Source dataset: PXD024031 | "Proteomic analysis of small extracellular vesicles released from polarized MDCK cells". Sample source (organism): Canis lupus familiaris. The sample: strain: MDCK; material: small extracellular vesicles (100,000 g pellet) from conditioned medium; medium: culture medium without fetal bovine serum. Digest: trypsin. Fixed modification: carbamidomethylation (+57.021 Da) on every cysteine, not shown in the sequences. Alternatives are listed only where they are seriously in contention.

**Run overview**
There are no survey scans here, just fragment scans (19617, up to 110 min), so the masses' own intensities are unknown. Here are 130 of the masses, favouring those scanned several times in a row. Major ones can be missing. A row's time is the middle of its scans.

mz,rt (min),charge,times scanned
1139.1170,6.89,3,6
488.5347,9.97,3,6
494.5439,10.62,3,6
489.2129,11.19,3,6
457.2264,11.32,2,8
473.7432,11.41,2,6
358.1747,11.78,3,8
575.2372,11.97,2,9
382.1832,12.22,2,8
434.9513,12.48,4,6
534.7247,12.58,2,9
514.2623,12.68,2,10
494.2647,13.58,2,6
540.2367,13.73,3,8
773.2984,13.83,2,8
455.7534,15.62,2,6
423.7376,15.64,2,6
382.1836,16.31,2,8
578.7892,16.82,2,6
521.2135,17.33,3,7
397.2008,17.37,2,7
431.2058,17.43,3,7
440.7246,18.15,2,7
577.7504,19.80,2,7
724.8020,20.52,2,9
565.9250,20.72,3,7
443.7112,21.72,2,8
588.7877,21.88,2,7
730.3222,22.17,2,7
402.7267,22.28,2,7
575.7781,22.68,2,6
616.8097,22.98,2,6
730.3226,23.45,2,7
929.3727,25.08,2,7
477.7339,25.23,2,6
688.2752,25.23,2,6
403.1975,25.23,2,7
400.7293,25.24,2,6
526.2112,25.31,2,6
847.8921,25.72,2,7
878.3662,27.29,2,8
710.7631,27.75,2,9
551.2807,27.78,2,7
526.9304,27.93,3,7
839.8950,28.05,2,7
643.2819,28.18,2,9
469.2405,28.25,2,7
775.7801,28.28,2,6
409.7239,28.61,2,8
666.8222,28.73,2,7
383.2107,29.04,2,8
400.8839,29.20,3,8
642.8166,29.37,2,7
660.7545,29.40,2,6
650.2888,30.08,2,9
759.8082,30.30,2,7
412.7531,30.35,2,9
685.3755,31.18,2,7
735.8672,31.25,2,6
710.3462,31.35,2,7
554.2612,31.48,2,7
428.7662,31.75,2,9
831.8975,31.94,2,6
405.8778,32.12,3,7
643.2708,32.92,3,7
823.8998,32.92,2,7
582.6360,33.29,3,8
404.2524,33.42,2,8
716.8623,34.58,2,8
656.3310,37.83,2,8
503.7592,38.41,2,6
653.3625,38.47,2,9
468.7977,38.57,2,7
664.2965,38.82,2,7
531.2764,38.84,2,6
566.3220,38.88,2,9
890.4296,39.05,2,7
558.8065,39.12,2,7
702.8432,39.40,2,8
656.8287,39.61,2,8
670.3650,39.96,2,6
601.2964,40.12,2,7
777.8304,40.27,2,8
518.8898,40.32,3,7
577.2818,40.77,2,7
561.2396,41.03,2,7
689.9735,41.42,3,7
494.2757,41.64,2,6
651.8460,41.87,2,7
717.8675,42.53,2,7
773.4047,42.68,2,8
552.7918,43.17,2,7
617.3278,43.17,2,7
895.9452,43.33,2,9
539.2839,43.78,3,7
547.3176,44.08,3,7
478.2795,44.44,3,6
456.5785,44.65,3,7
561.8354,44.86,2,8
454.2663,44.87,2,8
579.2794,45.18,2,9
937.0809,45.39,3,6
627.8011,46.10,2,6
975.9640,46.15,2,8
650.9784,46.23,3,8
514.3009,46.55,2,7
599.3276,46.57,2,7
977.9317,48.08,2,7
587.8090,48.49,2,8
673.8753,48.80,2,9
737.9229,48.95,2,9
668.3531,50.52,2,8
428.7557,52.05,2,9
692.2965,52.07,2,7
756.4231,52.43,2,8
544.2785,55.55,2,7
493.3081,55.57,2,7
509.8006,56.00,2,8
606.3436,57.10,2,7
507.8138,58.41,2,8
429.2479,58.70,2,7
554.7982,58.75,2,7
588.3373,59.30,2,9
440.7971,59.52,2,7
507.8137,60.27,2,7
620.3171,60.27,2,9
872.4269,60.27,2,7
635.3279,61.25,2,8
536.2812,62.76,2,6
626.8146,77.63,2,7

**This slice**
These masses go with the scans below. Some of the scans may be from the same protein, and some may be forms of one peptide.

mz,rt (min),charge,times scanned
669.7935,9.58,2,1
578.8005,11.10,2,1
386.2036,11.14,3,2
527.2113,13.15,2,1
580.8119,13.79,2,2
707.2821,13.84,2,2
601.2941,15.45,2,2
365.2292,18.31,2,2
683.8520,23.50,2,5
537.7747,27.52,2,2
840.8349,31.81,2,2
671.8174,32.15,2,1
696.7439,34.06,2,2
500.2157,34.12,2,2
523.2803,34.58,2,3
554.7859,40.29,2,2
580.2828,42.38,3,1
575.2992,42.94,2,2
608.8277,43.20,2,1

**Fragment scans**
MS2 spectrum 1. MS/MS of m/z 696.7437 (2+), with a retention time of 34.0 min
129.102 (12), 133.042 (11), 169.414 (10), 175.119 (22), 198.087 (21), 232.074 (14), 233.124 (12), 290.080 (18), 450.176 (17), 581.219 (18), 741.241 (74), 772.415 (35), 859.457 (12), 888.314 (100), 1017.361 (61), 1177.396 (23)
Candidates, best first:
1) GSACEFCMCDR - 0.99
Assigned peaks: y1 (175.119) | y3 (450.176) | y4 (581.219) | y5 (741.241) | y6 (888.314) | y7 (1017.361) | y8 (1177.396) | b3-H2O (198.087) | int(AC) (232.074) | int(CE) (290.080) | C(cam) immonium (133.042)

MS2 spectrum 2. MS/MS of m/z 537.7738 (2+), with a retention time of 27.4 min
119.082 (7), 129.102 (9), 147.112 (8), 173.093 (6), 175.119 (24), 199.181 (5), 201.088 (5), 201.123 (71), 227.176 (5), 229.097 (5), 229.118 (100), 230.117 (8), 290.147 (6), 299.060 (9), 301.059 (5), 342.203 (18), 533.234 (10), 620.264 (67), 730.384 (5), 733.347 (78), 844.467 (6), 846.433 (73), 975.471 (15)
Candidates, best first:
1) VEILSNEDR - 0.99
Assigned peaks: y1 (175.119) | y2 (290.147) | y4 (533.234) | y5 (620.264) | y6 (733.347) | y7 (846.433) | y8 (975.471) | b2 (229.118) | b3 (342.203) | a2 (201.123) | int(IL-CO) (199.181) | int(IL) (227.176)

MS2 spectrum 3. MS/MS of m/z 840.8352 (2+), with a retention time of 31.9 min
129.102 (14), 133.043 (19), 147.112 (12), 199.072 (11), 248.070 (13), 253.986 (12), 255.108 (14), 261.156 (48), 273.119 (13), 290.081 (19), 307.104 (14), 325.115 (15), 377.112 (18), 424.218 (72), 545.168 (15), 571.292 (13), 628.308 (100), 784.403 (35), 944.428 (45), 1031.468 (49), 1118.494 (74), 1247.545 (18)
Candidates, best first:
1) EGSCESSCGVGFYNK - 0.99
Assigned peaks: y1 (147.112) | y2 (261.156) | y3 (424.218) | y4 (571.292) | y5 (628.308) | y7 (784.403) | y8 (944.428) | y9 (1031.468) | y10 (1118.494) | y11 (1247.545) | y1-H2O (129.102) | b5-H2O (545.168) | int(SC) (248.070) | int(CE) (290.081) | int(SCE) (377.112) | C(cam) immonium (133.043)

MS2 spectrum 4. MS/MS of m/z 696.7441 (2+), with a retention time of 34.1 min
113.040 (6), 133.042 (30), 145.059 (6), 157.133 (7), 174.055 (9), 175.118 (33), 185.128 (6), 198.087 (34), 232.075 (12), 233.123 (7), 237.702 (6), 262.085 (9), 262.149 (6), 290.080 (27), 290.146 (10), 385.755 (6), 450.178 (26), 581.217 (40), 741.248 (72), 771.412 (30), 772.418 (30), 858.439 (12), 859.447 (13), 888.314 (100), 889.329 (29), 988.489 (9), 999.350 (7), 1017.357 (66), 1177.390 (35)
Same precursor as scan 1 and at about the same time. Shared peaks include scan 1's y1, y3, y4, y5, y6, y7 and y8.
Candidates, best first:
1) GSACEFCMCDR - 0.99
Assigned peaks: y1 (175.118) | y2 (290.146) | y3 (450.178) | y4 (581.217) | y5 (741.248) | y6 (888.314) | y7 (1017.357) | y8 (1177.390) | b2 (145.059) | y7-H2O (999.350) | b3-H2O (198.087) | int(AC) (232.075) | int(CE-CO) (262.085) | int(CE) (290.080) | C(cam) immonium (133.042)

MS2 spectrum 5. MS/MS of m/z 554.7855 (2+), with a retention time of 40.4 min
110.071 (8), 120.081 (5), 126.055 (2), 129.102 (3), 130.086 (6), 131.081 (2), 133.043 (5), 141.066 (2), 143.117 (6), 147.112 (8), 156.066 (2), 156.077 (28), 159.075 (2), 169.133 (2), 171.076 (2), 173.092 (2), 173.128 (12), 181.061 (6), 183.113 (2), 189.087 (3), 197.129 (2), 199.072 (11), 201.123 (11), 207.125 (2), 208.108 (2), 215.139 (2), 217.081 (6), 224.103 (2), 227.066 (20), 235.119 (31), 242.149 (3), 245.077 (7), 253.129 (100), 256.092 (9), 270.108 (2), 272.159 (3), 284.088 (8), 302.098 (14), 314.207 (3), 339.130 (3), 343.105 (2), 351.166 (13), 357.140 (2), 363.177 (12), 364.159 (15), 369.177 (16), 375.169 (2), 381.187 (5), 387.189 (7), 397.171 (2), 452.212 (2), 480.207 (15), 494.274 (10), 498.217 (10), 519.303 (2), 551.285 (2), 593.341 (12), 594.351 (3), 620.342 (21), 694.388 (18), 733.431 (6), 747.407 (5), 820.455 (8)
Candidates, best first:
1) EDGLTVIQPH - 0.99
Assigned peaks: y1 (156.077) | y2 (253.129) | y3 (381.187) | y4 (494.274) | y5 (593.341) | y6 (694.388) | b2 (245.077) | b3 (302.098) | y2-H2O (235.119) | y3-H2O (363.177) | y3-NH3 (364.159) | b2-H2O (227.066) | b3-H2O (284.088) | b4-H2O (397.171) | b5-H2O (498.217) | a2 (217.081) | int(TV-CO) (173.128) | int(TV-H2O) (183.113) | int(LT-H2O) (197.129) | int(TV) (201.123) | int(LT) (215.139) | int(IQ) (242.149) | int(GLT) (272.159) | int(LTV) (314.207) | int(DGLT) (387.189) | H immonium (110.071)

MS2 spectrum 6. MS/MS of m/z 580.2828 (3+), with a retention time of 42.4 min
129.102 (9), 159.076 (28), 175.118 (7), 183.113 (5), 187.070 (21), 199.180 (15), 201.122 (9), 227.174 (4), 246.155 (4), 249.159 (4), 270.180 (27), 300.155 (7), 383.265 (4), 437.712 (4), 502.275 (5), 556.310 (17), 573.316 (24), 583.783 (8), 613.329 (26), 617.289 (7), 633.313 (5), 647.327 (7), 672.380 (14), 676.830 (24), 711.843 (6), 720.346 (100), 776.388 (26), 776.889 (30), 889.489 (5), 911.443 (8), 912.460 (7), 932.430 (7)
Candidates, best first: unidentified

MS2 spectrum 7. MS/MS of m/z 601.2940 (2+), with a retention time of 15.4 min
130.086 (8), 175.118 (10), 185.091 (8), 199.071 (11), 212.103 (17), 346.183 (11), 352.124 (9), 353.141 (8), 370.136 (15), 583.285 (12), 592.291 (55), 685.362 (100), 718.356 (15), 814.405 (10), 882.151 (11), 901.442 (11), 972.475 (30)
Candidates, best first:
1) QTASEPLENGR - 0.99
Assigned peaks: y1 (175.118) | y3 (346.183) | y6 (685.362) | y7 (814.405) | y8 (901.442) | y9 (972.475) | b2-H2O (212.103) | precursor-H2O++ (592.291)

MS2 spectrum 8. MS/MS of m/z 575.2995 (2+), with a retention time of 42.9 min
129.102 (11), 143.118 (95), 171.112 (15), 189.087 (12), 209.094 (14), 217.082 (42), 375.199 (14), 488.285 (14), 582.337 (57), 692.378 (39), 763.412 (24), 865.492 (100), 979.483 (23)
Candidates, best first:
1) GISEAGFLNNK - 0.99
Assigned peaks: y3 (375.199) | y4 (488.285) | y6 (692.378) | y7 (763.412) | y9 (979.483) | b2 (171.112) | y1-H2O (129.102) | a2 (143.118) | int(SE-CO) (189.087) | int(SE) (217.082)

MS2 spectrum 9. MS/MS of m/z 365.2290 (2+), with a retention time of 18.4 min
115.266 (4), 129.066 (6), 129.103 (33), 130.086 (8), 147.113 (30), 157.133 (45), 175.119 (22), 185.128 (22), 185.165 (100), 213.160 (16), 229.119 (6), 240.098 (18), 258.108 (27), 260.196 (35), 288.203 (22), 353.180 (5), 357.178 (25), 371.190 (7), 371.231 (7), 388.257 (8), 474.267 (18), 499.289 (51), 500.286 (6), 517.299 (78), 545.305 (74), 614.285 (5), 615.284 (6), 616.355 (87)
Candidates, best first:
1) LVEGALK - 0.95
Assigned peaks: y1 (147.113) | y2 (260.196) | y4 (388.257) | y5 (517.299) | y6 (616.355) | b2 (213.160) | y1-H2O (129.103) | y1-NH3 (130.086) | y4-NH3 (371.231) | y5-H2O (499.289) | a2 (185.165) | int(GA) (129.066) | int(AL-CO) (157.133) | int(AL) (185.128) | int(VE) (229.119) | int(EGA-H2O) (240.098) | int(EGA) (258.108) | int(VEGA) (357.178) | int(EGAL) (371.190)

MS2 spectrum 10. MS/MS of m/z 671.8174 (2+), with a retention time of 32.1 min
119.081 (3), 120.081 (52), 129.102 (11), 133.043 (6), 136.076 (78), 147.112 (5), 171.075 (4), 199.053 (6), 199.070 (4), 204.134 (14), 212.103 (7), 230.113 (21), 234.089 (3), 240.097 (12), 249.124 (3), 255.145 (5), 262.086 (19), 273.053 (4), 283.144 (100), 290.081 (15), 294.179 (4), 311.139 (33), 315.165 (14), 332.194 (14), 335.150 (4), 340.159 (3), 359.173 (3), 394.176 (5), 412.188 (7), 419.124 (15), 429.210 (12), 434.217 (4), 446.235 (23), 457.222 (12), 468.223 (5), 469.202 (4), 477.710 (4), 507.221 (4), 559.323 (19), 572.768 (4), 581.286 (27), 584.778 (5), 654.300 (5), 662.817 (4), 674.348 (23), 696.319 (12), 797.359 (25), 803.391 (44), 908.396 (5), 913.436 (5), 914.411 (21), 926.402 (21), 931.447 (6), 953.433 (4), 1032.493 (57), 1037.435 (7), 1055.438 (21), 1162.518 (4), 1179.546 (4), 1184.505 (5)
Candidates, best first:
1) YFTQEDINQGK - 0.99
Assigned peaks: y1 (147.112) | y2 (204.134) | y3 (332.194) | y4 (446.235) | y5 (559.323) | y6 (674.348) | y7 (803.391) | y8 (931.447) | y9 (1032.493) | y10 (1179.546) | b2 (311.139) | b3 (412.188) | y1-H2O (129.102) | y3-NH3 (315.165) | y4-NH3 (429.210) | y8-H2O (913.436) | y8-NH3 (914.411) | y8-H2O++ (457.222) | y10-NH3 (1162.518) | y10-H2O++ (581.286) | b3-H2O (394.176) | a2 (283.144) | precursor-H2O++ (662.817) | int(TQ-H2O) (212.103) | int(TQ) (230.113) | int(FT) (249.124) | F immonium (120.081) | Y immonium (136.076)

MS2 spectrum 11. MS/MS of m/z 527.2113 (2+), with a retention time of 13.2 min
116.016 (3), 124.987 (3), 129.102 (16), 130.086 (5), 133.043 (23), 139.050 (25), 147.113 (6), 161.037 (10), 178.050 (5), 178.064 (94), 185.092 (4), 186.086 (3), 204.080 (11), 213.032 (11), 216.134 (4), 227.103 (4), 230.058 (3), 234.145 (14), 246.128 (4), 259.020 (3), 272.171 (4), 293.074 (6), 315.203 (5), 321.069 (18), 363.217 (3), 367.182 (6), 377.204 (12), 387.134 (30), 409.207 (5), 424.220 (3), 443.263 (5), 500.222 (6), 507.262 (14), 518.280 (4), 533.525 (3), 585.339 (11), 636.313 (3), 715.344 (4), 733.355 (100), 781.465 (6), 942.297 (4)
Candidates, best first:
1) CCPECISK - 0.99
Assigned peaks: y1 (147.113) | y2 (234.145) | y4 (507.262) | y6 (733.355) | y6++ (367.182) | b2 (321.069) | y1-H2O (129.102) | y1-NH3 (130.086) | y2-H2O (216.134) | y6-H2O (715.344) | a1 (133.043) | a2 (293.074) | int(PE) (227.103) | int(CPE) (387.134) | int(PECI) (500.222)

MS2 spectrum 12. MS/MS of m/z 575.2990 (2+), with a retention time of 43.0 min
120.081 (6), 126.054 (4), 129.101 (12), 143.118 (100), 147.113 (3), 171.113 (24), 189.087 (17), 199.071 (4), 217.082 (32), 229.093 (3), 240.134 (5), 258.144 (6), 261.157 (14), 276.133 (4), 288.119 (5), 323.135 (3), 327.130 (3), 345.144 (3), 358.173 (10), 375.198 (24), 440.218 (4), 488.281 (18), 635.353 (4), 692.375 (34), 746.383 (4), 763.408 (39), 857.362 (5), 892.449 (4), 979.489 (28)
Same precursor as scan 8 and at about the same time. Recurring here: that scan's b2, y3, y4, y6, y7 and y9.
Candidates, best first:
1) GISEAGFLNNK - 0.99
Assigned peaks: y1 (147.113) | y2 (261.157) | y3 (375.198) | y4 (488.281) | y5 (635.353) | y6 (692.375) | y7 (763.408) | y8 (892.449) | y9 (979.489) | b2 (171.113) | b3 (258.144) | y1-H2O (129.101) | y3-NH3 (358.173) | y7-NH3 (746.383) | b3-H2O (240.134) | b5-H2O (440.218) | a2 (143.118) | int(SE-CO) (189.087) | int(SE-H2O) (199.071) | int(SE) (217.082) | int(NN) (229.093) | int(AGF) (276.133) | int(SEA) (288.119) | F immonium (120.081)

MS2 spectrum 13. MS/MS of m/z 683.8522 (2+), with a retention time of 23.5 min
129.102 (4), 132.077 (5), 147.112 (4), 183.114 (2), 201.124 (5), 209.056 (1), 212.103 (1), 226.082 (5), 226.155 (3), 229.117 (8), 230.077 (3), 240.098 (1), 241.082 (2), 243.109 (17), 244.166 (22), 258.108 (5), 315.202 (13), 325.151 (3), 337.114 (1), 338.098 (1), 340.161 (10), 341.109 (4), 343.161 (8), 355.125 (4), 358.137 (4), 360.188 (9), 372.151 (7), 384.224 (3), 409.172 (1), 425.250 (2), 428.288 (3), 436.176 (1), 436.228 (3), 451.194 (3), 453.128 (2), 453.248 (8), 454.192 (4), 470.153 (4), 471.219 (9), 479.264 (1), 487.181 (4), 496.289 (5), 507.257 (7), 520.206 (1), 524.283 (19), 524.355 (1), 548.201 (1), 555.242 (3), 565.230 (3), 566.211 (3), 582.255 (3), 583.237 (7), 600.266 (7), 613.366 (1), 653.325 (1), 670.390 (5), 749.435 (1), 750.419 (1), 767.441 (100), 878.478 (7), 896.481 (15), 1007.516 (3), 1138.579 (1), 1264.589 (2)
Candidates, best first:
1) ENVEQPNNVPVK - 0.55
2) ENVQEPNNVPVK - 0.20
3) ENVEQPNNVVPK - 0.15
The peaks leave doubt about the order of one residue pair.
Assigned peaks (best match): y1 (147.112) | y6 (670.390) | y7 (767.441) | y7++ (384.224) | b3 (343.161) | b5 (600.266) | y1-H2O (129.102) | y7-NH3 (750.419) | y8-NH3 (878.478) | y9-NH3 (1007.516) | b2-H2O (226.082) | b3-H2O (325.151) | b4-H2O (454.192) | b5-H2O (582.255) | b5-NH3 (583.237) | int(QPN) (340.161) | int(NVEQ) (471.219)

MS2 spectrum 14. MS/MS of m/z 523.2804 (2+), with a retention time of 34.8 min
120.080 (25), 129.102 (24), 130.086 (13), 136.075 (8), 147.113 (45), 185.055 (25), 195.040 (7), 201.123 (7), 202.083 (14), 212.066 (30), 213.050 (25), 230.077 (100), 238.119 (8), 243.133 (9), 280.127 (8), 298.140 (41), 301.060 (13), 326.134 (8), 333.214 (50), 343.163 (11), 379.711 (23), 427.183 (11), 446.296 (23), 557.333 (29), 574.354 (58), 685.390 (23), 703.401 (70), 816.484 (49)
Candidates, best first:
1) DNLEQISVK - 0.99
Assigned peaks: y1 (147.113) | y3 (333.214) | y4 (446.296) | y5 (574.354) | y6 (703.401) | y7 (816.484) | b2 (230.077) | b3 (343.163) | y1-H2O (129.102) | y1-NH3 (130.086) | y5-NH3 (557.333) | y6-H2O (685.390) | b2-H2O (212.066) | b2-NH3 (213.050) | b3-NH3 (326.134) | a2 (202.083) | int(IS) (201.123) | int(LE) (243.133)

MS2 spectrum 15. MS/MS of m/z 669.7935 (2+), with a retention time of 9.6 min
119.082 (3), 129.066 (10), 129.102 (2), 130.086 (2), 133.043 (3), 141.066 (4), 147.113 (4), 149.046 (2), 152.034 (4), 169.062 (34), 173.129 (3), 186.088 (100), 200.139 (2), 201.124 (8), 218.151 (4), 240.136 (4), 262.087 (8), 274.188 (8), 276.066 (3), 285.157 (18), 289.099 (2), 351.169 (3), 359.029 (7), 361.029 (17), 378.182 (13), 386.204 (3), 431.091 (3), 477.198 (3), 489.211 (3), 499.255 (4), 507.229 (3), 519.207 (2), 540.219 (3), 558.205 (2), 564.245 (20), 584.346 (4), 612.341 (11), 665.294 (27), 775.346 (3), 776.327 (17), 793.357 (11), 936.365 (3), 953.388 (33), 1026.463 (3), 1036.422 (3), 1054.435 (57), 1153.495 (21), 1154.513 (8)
Candidates, best first:
1) GQVTCQTGECAK - 0.99
Assigned peaks: y1 (147.113) | y2 (218.151) | y3 (378.182) | y4 (507.229) | y5 (564.245) | y6 (665.294) | y7 (793.357) | y8 (953.388) | y8++ (477.198) | y9 (1054.435) | y10 (1153.495) | b2 (186.088) | b3 (285.157) | b4 (386.204) | b7 (775.346) | y1-H2O (129.102) | y1-NH3 (130.086) | y2-H2O (200.139) | y2-NH3 (201.124) | y4-H2O (489.211) | y7-NH3 (776.327) | y8-NH3 (936.365) | y9-H2O (1036.422) | y9-NH3++ (519.207) | b2-NH3 (169.062) | int(TC) (262.087) | int(CQ) (289.099) | C(cam) immonium (133.043)

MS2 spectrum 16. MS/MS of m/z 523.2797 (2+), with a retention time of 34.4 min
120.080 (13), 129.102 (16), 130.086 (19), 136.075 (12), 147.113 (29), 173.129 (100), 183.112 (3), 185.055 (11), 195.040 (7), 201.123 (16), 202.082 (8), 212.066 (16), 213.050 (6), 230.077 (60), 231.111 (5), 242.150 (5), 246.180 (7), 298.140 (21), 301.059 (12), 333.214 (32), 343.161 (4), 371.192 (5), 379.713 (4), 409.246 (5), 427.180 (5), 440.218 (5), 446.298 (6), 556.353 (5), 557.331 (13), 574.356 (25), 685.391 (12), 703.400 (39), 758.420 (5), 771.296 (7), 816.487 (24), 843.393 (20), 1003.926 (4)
Same precursor as scan 14 and at about the same time. Shared peaks include scan 14's b2, b3, y1, y3, y4, y5, y6 and y7.
Candidates, best first:
1) DNLEQISVK - 0.99
Assigned peaks: y1 (147.113) | y2 (246.180) | y3 (333.214) | y4 (446.298) | y5 (574.356) | y6 (703.400) | y7 (816.487) | b2 (230.077) | b3 (343.161) | y1-H2O (129.102) | y1-NH3 (130.086) | y5-NH3 (557.331) | y6-H2O (685.391) | b2-H2O (212.066) | b2-NH3 (213.050) | a2 (202.082) | int(IS-CO) (173.129) | int(IS-H2O) (183.112) | int(IS) (201.123) | int(QI) (242.150) | int(LEQ) (371.192)

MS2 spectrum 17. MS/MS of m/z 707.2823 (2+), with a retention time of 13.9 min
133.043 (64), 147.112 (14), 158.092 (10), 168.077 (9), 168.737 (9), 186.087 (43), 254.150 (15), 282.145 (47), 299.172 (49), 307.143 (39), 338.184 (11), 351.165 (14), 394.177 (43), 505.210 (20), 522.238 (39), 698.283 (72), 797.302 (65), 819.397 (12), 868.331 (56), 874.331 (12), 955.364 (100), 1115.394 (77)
Candidates, best first:
1) QGICSACDQSCK - 0.99
Assigned peaks: y1 (147.112) | y2 (307.143) | y3 (394.177) | y4 (522.238) | y6 (797.302) | y7 (868.331) | y8 (955.364) | y9 (1115.394) | b2 (186.087) | b3 (299.172) | y4-NH3 (505.210) | b2-H2O (168.077) | b3-NH3 (282.145) | b8-H2O (874.331) | a2 (158.092) | precursor-H2O++ (698.283) | C(cam) immonium (133.043)

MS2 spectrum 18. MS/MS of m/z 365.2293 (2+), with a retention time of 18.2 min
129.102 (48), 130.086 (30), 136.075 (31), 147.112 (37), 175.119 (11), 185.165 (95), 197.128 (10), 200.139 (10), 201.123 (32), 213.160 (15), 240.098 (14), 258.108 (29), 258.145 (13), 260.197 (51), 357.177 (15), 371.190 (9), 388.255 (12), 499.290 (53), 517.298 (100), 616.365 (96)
Same precursor as scan 9 and at about the same time. The peaks in common include scan 9's b2, y1, y2, y4, y5 and y6.
Candidates, best first:
1) LVEGALK - 0.99
Assigned peaks: y1 (147.112) | y2 (260.197) | y4 (388.255) | y5 (517.298) | y6 (616.365) | b2 (213.160) | y1-H2O (129.102) | y1-NH3 (130.086) | y5-H2O (499.290) | a2 (185.165) | int(EGA-H2O) (240.098) | int(EGA) (258.108) | int(VEGA) (357.177) | int(EGAL) (371.190)

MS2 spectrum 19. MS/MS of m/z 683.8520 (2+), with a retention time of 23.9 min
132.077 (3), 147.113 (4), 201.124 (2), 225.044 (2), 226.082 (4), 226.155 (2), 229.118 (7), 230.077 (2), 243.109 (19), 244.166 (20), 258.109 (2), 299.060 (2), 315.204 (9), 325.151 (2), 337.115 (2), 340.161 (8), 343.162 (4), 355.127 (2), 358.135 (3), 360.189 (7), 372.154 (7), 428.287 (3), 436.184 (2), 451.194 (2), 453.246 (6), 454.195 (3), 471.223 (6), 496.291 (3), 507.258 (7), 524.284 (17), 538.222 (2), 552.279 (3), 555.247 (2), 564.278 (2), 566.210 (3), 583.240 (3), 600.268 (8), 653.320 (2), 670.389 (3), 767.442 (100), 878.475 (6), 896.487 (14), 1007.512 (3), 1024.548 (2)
Candidates, best first:
1) ENVEQPNNVPVK - 0.60
2) ENVEQPNNVVPK - 0.15
3) ENVQEPNNVPVK - 0.10
The peaks leave doubt about the order of one residue pair.
Assigned peaks (best match): y1 (147.113) | y6 (670.389) | y7 (767.442) | y9 (1024.548) | b3 (343.162) | b5 (600.268) | y8-NH3 (878.475) | y9-NH3 (1007.512) | b2-H2O (226.082) | b3-H2O (325.151) | b4-H2O (454.195) | b5-NH3 (583.240) | int(VE-CO) (201.124) | int(VE) (229.118) | int(EQ) (258.109) | int(QPN) (340.161) | int(NVEQ) (471.223)

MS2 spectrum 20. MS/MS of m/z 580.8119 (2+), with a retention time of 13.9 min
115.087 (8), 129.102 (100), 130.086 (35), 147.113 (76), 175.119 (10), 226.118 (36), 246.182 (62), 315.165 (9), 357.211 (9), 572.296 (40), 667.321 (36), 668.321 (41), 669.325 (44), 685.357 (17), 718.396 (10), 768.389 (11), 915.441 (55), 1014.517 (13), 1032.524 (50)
Candidates, best first:
1) KGEQELTEVK - 0.99
Assigned peaks: y1 (147.113) | y2 (246.182) | y6 (718.396) | y9 (1032.524) | b3 (315.165) | b6 (685.357) | b8 (915.441) | b9 (1014.517) | y1-H2O (129.102) | y1-NH3 (130.086) | y3-H2O (357.211) | b6-NH3 (668.321) | b7-H2O (768.389) | precursor-NH3++ (572.296)

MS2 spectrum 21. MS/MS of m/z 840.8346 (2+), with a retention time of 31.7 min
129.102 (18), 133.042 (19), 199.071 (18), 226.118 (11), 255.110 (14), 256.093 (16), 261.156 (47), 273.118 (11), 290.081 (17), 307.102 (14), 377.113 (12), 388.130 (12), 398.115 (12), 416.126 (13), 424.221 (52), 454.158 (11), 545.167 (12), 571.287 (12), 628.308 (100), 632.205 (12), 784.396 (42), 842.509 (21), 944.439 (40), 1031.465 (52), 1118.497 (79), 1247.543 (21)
Same precursor as scan 3 and at about the same time. Recurring here: scan 3's y3, y4, y5, y7, y8, y9, y10 and y11.
Candidates, best first:
1) EGSCESSCGVGFYNK - 0.99
Assigned peaks: y2 (261.156) | y3 (424.221) | y4 (571.287) | y5 (628.308) | y7 (784.396) | y8 (944.439) | y9 (1031.465) | y10 (1118.497) | y11 (1247.543) | y1-H2O (129.102) | b3-H2O (256.093) | b4-H2O (416.126) | b5-H2O (545.167) | b6-H2O (632.205) | int(CE) (290.081) | int(SCE) (377.113) | C(cam) immonium (133.042)

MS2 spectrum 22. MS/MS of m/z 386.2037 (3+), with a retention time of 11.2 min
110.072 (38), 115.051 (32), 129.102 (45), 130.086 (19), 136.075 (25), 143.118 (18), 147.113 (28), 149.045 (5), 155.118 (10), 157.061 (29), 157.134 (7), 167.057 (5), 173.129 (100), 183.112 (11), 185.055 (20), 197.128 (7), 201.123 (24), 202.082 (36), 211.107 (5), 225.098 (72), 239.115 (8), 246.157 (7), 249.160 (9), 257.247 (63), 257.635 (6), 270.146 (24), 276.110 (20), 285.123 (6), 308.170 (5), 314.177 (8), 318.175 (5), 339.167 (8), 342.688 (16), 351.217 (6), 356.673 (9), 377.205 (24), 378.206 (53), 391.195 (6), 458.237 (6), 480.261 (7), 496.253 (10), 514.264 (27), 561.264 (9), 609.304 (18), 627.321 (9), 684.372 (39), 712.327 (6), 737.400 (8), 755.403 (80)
Candidates, best first:
1) SNTVAGLHTEK - 0.99
Assigned peaks: y1 (147.113) | y3 (377.205) | y4 (514.264) | y4++ (257.635) | y5++ (314.177) | y6 (684.372) | y6++ (342.688) | y7 (755.403) | y7++ (378.206) | b2 (202.082) | y1-H2O (129.102) | y1-NH3 (130.086) | y4-H2O (496.253) | y7-H2O (737.400) | b2-NH3 (185.055) | b3-H2O (285.123) | int(TV-CO) (173.129) | int(TV-H2O) (183.112) | int(TV) (201.123) | int(HT) (239.115) | int(GLH) (308.170) | H immonium (110.072)

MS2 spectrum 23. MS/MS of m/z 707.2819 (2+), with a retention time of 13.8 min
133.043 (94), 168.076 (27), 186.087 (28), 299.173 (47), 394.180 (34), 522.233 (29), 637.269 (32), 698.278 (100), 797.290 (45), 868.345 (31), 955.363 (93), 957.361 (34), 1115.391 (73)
The same precursor as scan 17 and at about the same time. The peaks in common include that scan's b2, b3, y3, y4, y6, y7, y8 and y9.
Candidates, best first:
1) QGICSACDQSCK - 0.99
Assigned peaks: y3 (394.180) | y4 (522.233) | y5 (637.269) | y6 (797.290) | y7 (868.345) | y8 (955.363) | y9 (1115.391) | b2 (186.087) | b3 (299.173) | b2-H2O (168.076) | precursor-H2O++ (698.278) | C(cam) immonium (133.043)

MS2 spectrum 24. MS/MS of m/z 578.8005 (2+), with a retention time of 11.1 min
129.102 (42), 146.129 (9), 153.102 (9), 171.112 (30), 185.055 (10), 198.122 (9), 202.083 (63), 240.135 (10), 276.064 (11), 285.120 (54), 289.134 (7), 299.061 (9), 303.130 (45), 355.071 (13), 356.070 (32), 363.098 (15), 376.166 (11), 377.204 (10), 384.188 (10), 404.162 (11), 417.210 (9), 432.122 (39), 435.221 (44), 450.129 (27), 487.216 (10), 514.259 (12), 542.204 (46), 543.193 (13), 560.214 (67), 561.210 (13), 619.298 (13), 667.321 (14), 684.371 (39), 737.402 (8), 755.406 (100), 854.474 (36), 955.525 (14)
Same neutral mass as scan 22, at another charge and at about the same time. Recurring here: scan 22's b2, y3, y4, y6 and y7.
Candidates, best first:
1) SNTVAGLHTEK - 0.99
Assigned peaks: y3 (377.204) | y4 (514.259) | y6 (684.371) | y7 (755.406) | y8 (854.474) | y9 (955.525) | b2 (202.083) | b3 (303.130) | y1-H2O (129.102) | y7-H2O (737.402) | b2-NH3 (185.055) | b3-H2O (285.120) | b4-H2O (384.188) | int(VA) (171.112)

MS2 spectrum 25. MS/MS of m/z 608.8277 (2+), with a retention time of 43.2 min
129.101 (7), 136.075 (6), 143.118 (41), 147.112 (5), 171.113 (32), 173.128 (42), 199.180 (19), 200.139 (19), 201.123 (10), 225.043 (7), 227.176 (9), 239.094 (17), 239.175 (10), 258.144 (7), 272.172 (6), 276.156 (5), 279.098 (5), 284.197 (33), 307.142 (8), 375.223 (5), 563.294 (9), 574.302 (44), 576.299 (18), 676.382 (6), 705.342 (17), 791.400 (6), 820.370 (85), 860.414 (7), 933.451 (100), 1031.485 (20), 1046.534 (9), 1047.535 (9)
Candidates, best first:
1) GLILDENSVEK - 0.99
Assigned peaks: y1 (147.112) | y2 (276.156) | y3 (375.223) | y5 (576.299) | y6 (705.342) | y7 (820.370) | y8 (933.451) | y9 (1046.534) | b2 (171.113) | b3 (284.197) | y1-H2O (129.101) | y2-H2O (258.144) | a2 (143.118) | int(LI-CO) (199.180) | int(LI) (227.176) | y9 13C (1047.535)

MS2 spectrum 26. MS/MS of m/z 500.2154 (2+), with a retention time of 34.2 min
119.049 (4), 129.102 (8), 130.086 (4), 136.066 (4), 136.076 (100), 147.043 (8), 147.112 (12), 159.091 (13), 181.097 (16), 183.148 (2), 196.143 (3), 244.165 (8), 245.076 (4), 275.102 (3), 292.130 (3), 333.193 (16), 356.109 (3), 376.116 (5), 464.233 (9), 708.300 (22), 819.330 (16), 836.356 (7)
Candidates, best first:
1) YQDEMWK - 0.99
Assigned peaks: y1 (147.112) | y2 (333.193) | y3 (464.233) | y5 (708.300) | y6 (836.356) | b2 (292.130) | y1-H2O (129.102) | y1-NH3 (130.086) | y6-NH3 (819.330) | b2-NH3 (275.102) | int(DE) (245.076) | int(DEM) (376.116) | Y immonium (136.076) | W immonium (159.091)

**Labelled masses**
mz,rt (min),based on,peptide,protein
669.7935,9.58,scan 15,GQVTCQTGECAK,FRAS1
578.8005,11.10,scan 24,SNTVAGLHTEK,APOB
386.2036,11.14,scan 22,SNTVAGLHTEK,APOB
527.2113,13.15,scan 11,CCPECISK,FRAS1
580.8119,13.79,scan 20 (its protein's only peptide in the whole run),KGEQELTEVK,SLC1A4 (rests on one peptide)
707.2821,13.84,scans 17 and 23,QGICSACDQSCK,FRAS1
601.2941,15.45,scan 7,QTASEPLENGR,FRAS1
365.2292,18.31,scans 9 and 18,LVEGALK,APOB
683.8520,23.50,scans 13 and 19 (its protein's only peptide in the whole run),ENVEQPNNVPVK (uncertain),"Phosphoinositide phospholipase C (A0A8C0PBF2), if the peptide is right (rests on one peptide)"
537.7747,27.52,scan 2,VEILSNEDR,FRAS1
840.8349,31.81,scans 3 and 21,EGSCESSCGVGFYNK,FRAS1
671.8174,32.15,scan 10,YFTQEDINQGK,FRAS1
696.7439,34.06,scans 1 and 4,GSACEFCMCDR,FRAS1
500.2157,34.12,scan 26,YQDEMWK,FRAS1
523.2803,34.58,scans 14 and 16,DNLEQISVK,FRAS1
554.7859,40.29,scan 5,EDGLTVIQPH,FRAS1
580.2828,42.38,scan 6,unknown,-
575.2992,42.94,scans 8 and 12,GISEAGFLNNK,FRAS1
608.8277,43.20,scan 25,GLILDENSVEK,FRAS1

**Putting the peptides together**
- Scans 1, 2, 3, 4, 5, 7, 8, 10, 11, 12, 14, 15, 16, 17, 21, 23, 25 and 26: 13 peptides of Extracellular matrix organizing protein FRAS1 (FRAS1, A0A8P0SV35). These scans cover residues 293-322, 338-345, 540-566, 1477-1486, 1527-1537, 2009-2019, 2132-2140, 2206-2216, 3113-3121 and 3388-3398 of its 4011 residues.
- Scans 9, 18, 22 and 24: 2 peptides of Apolipoprotein B (APOB, A0A8I3S4D1). These scans cover residues 609-615 and 2849-2859 of its 4446 residues.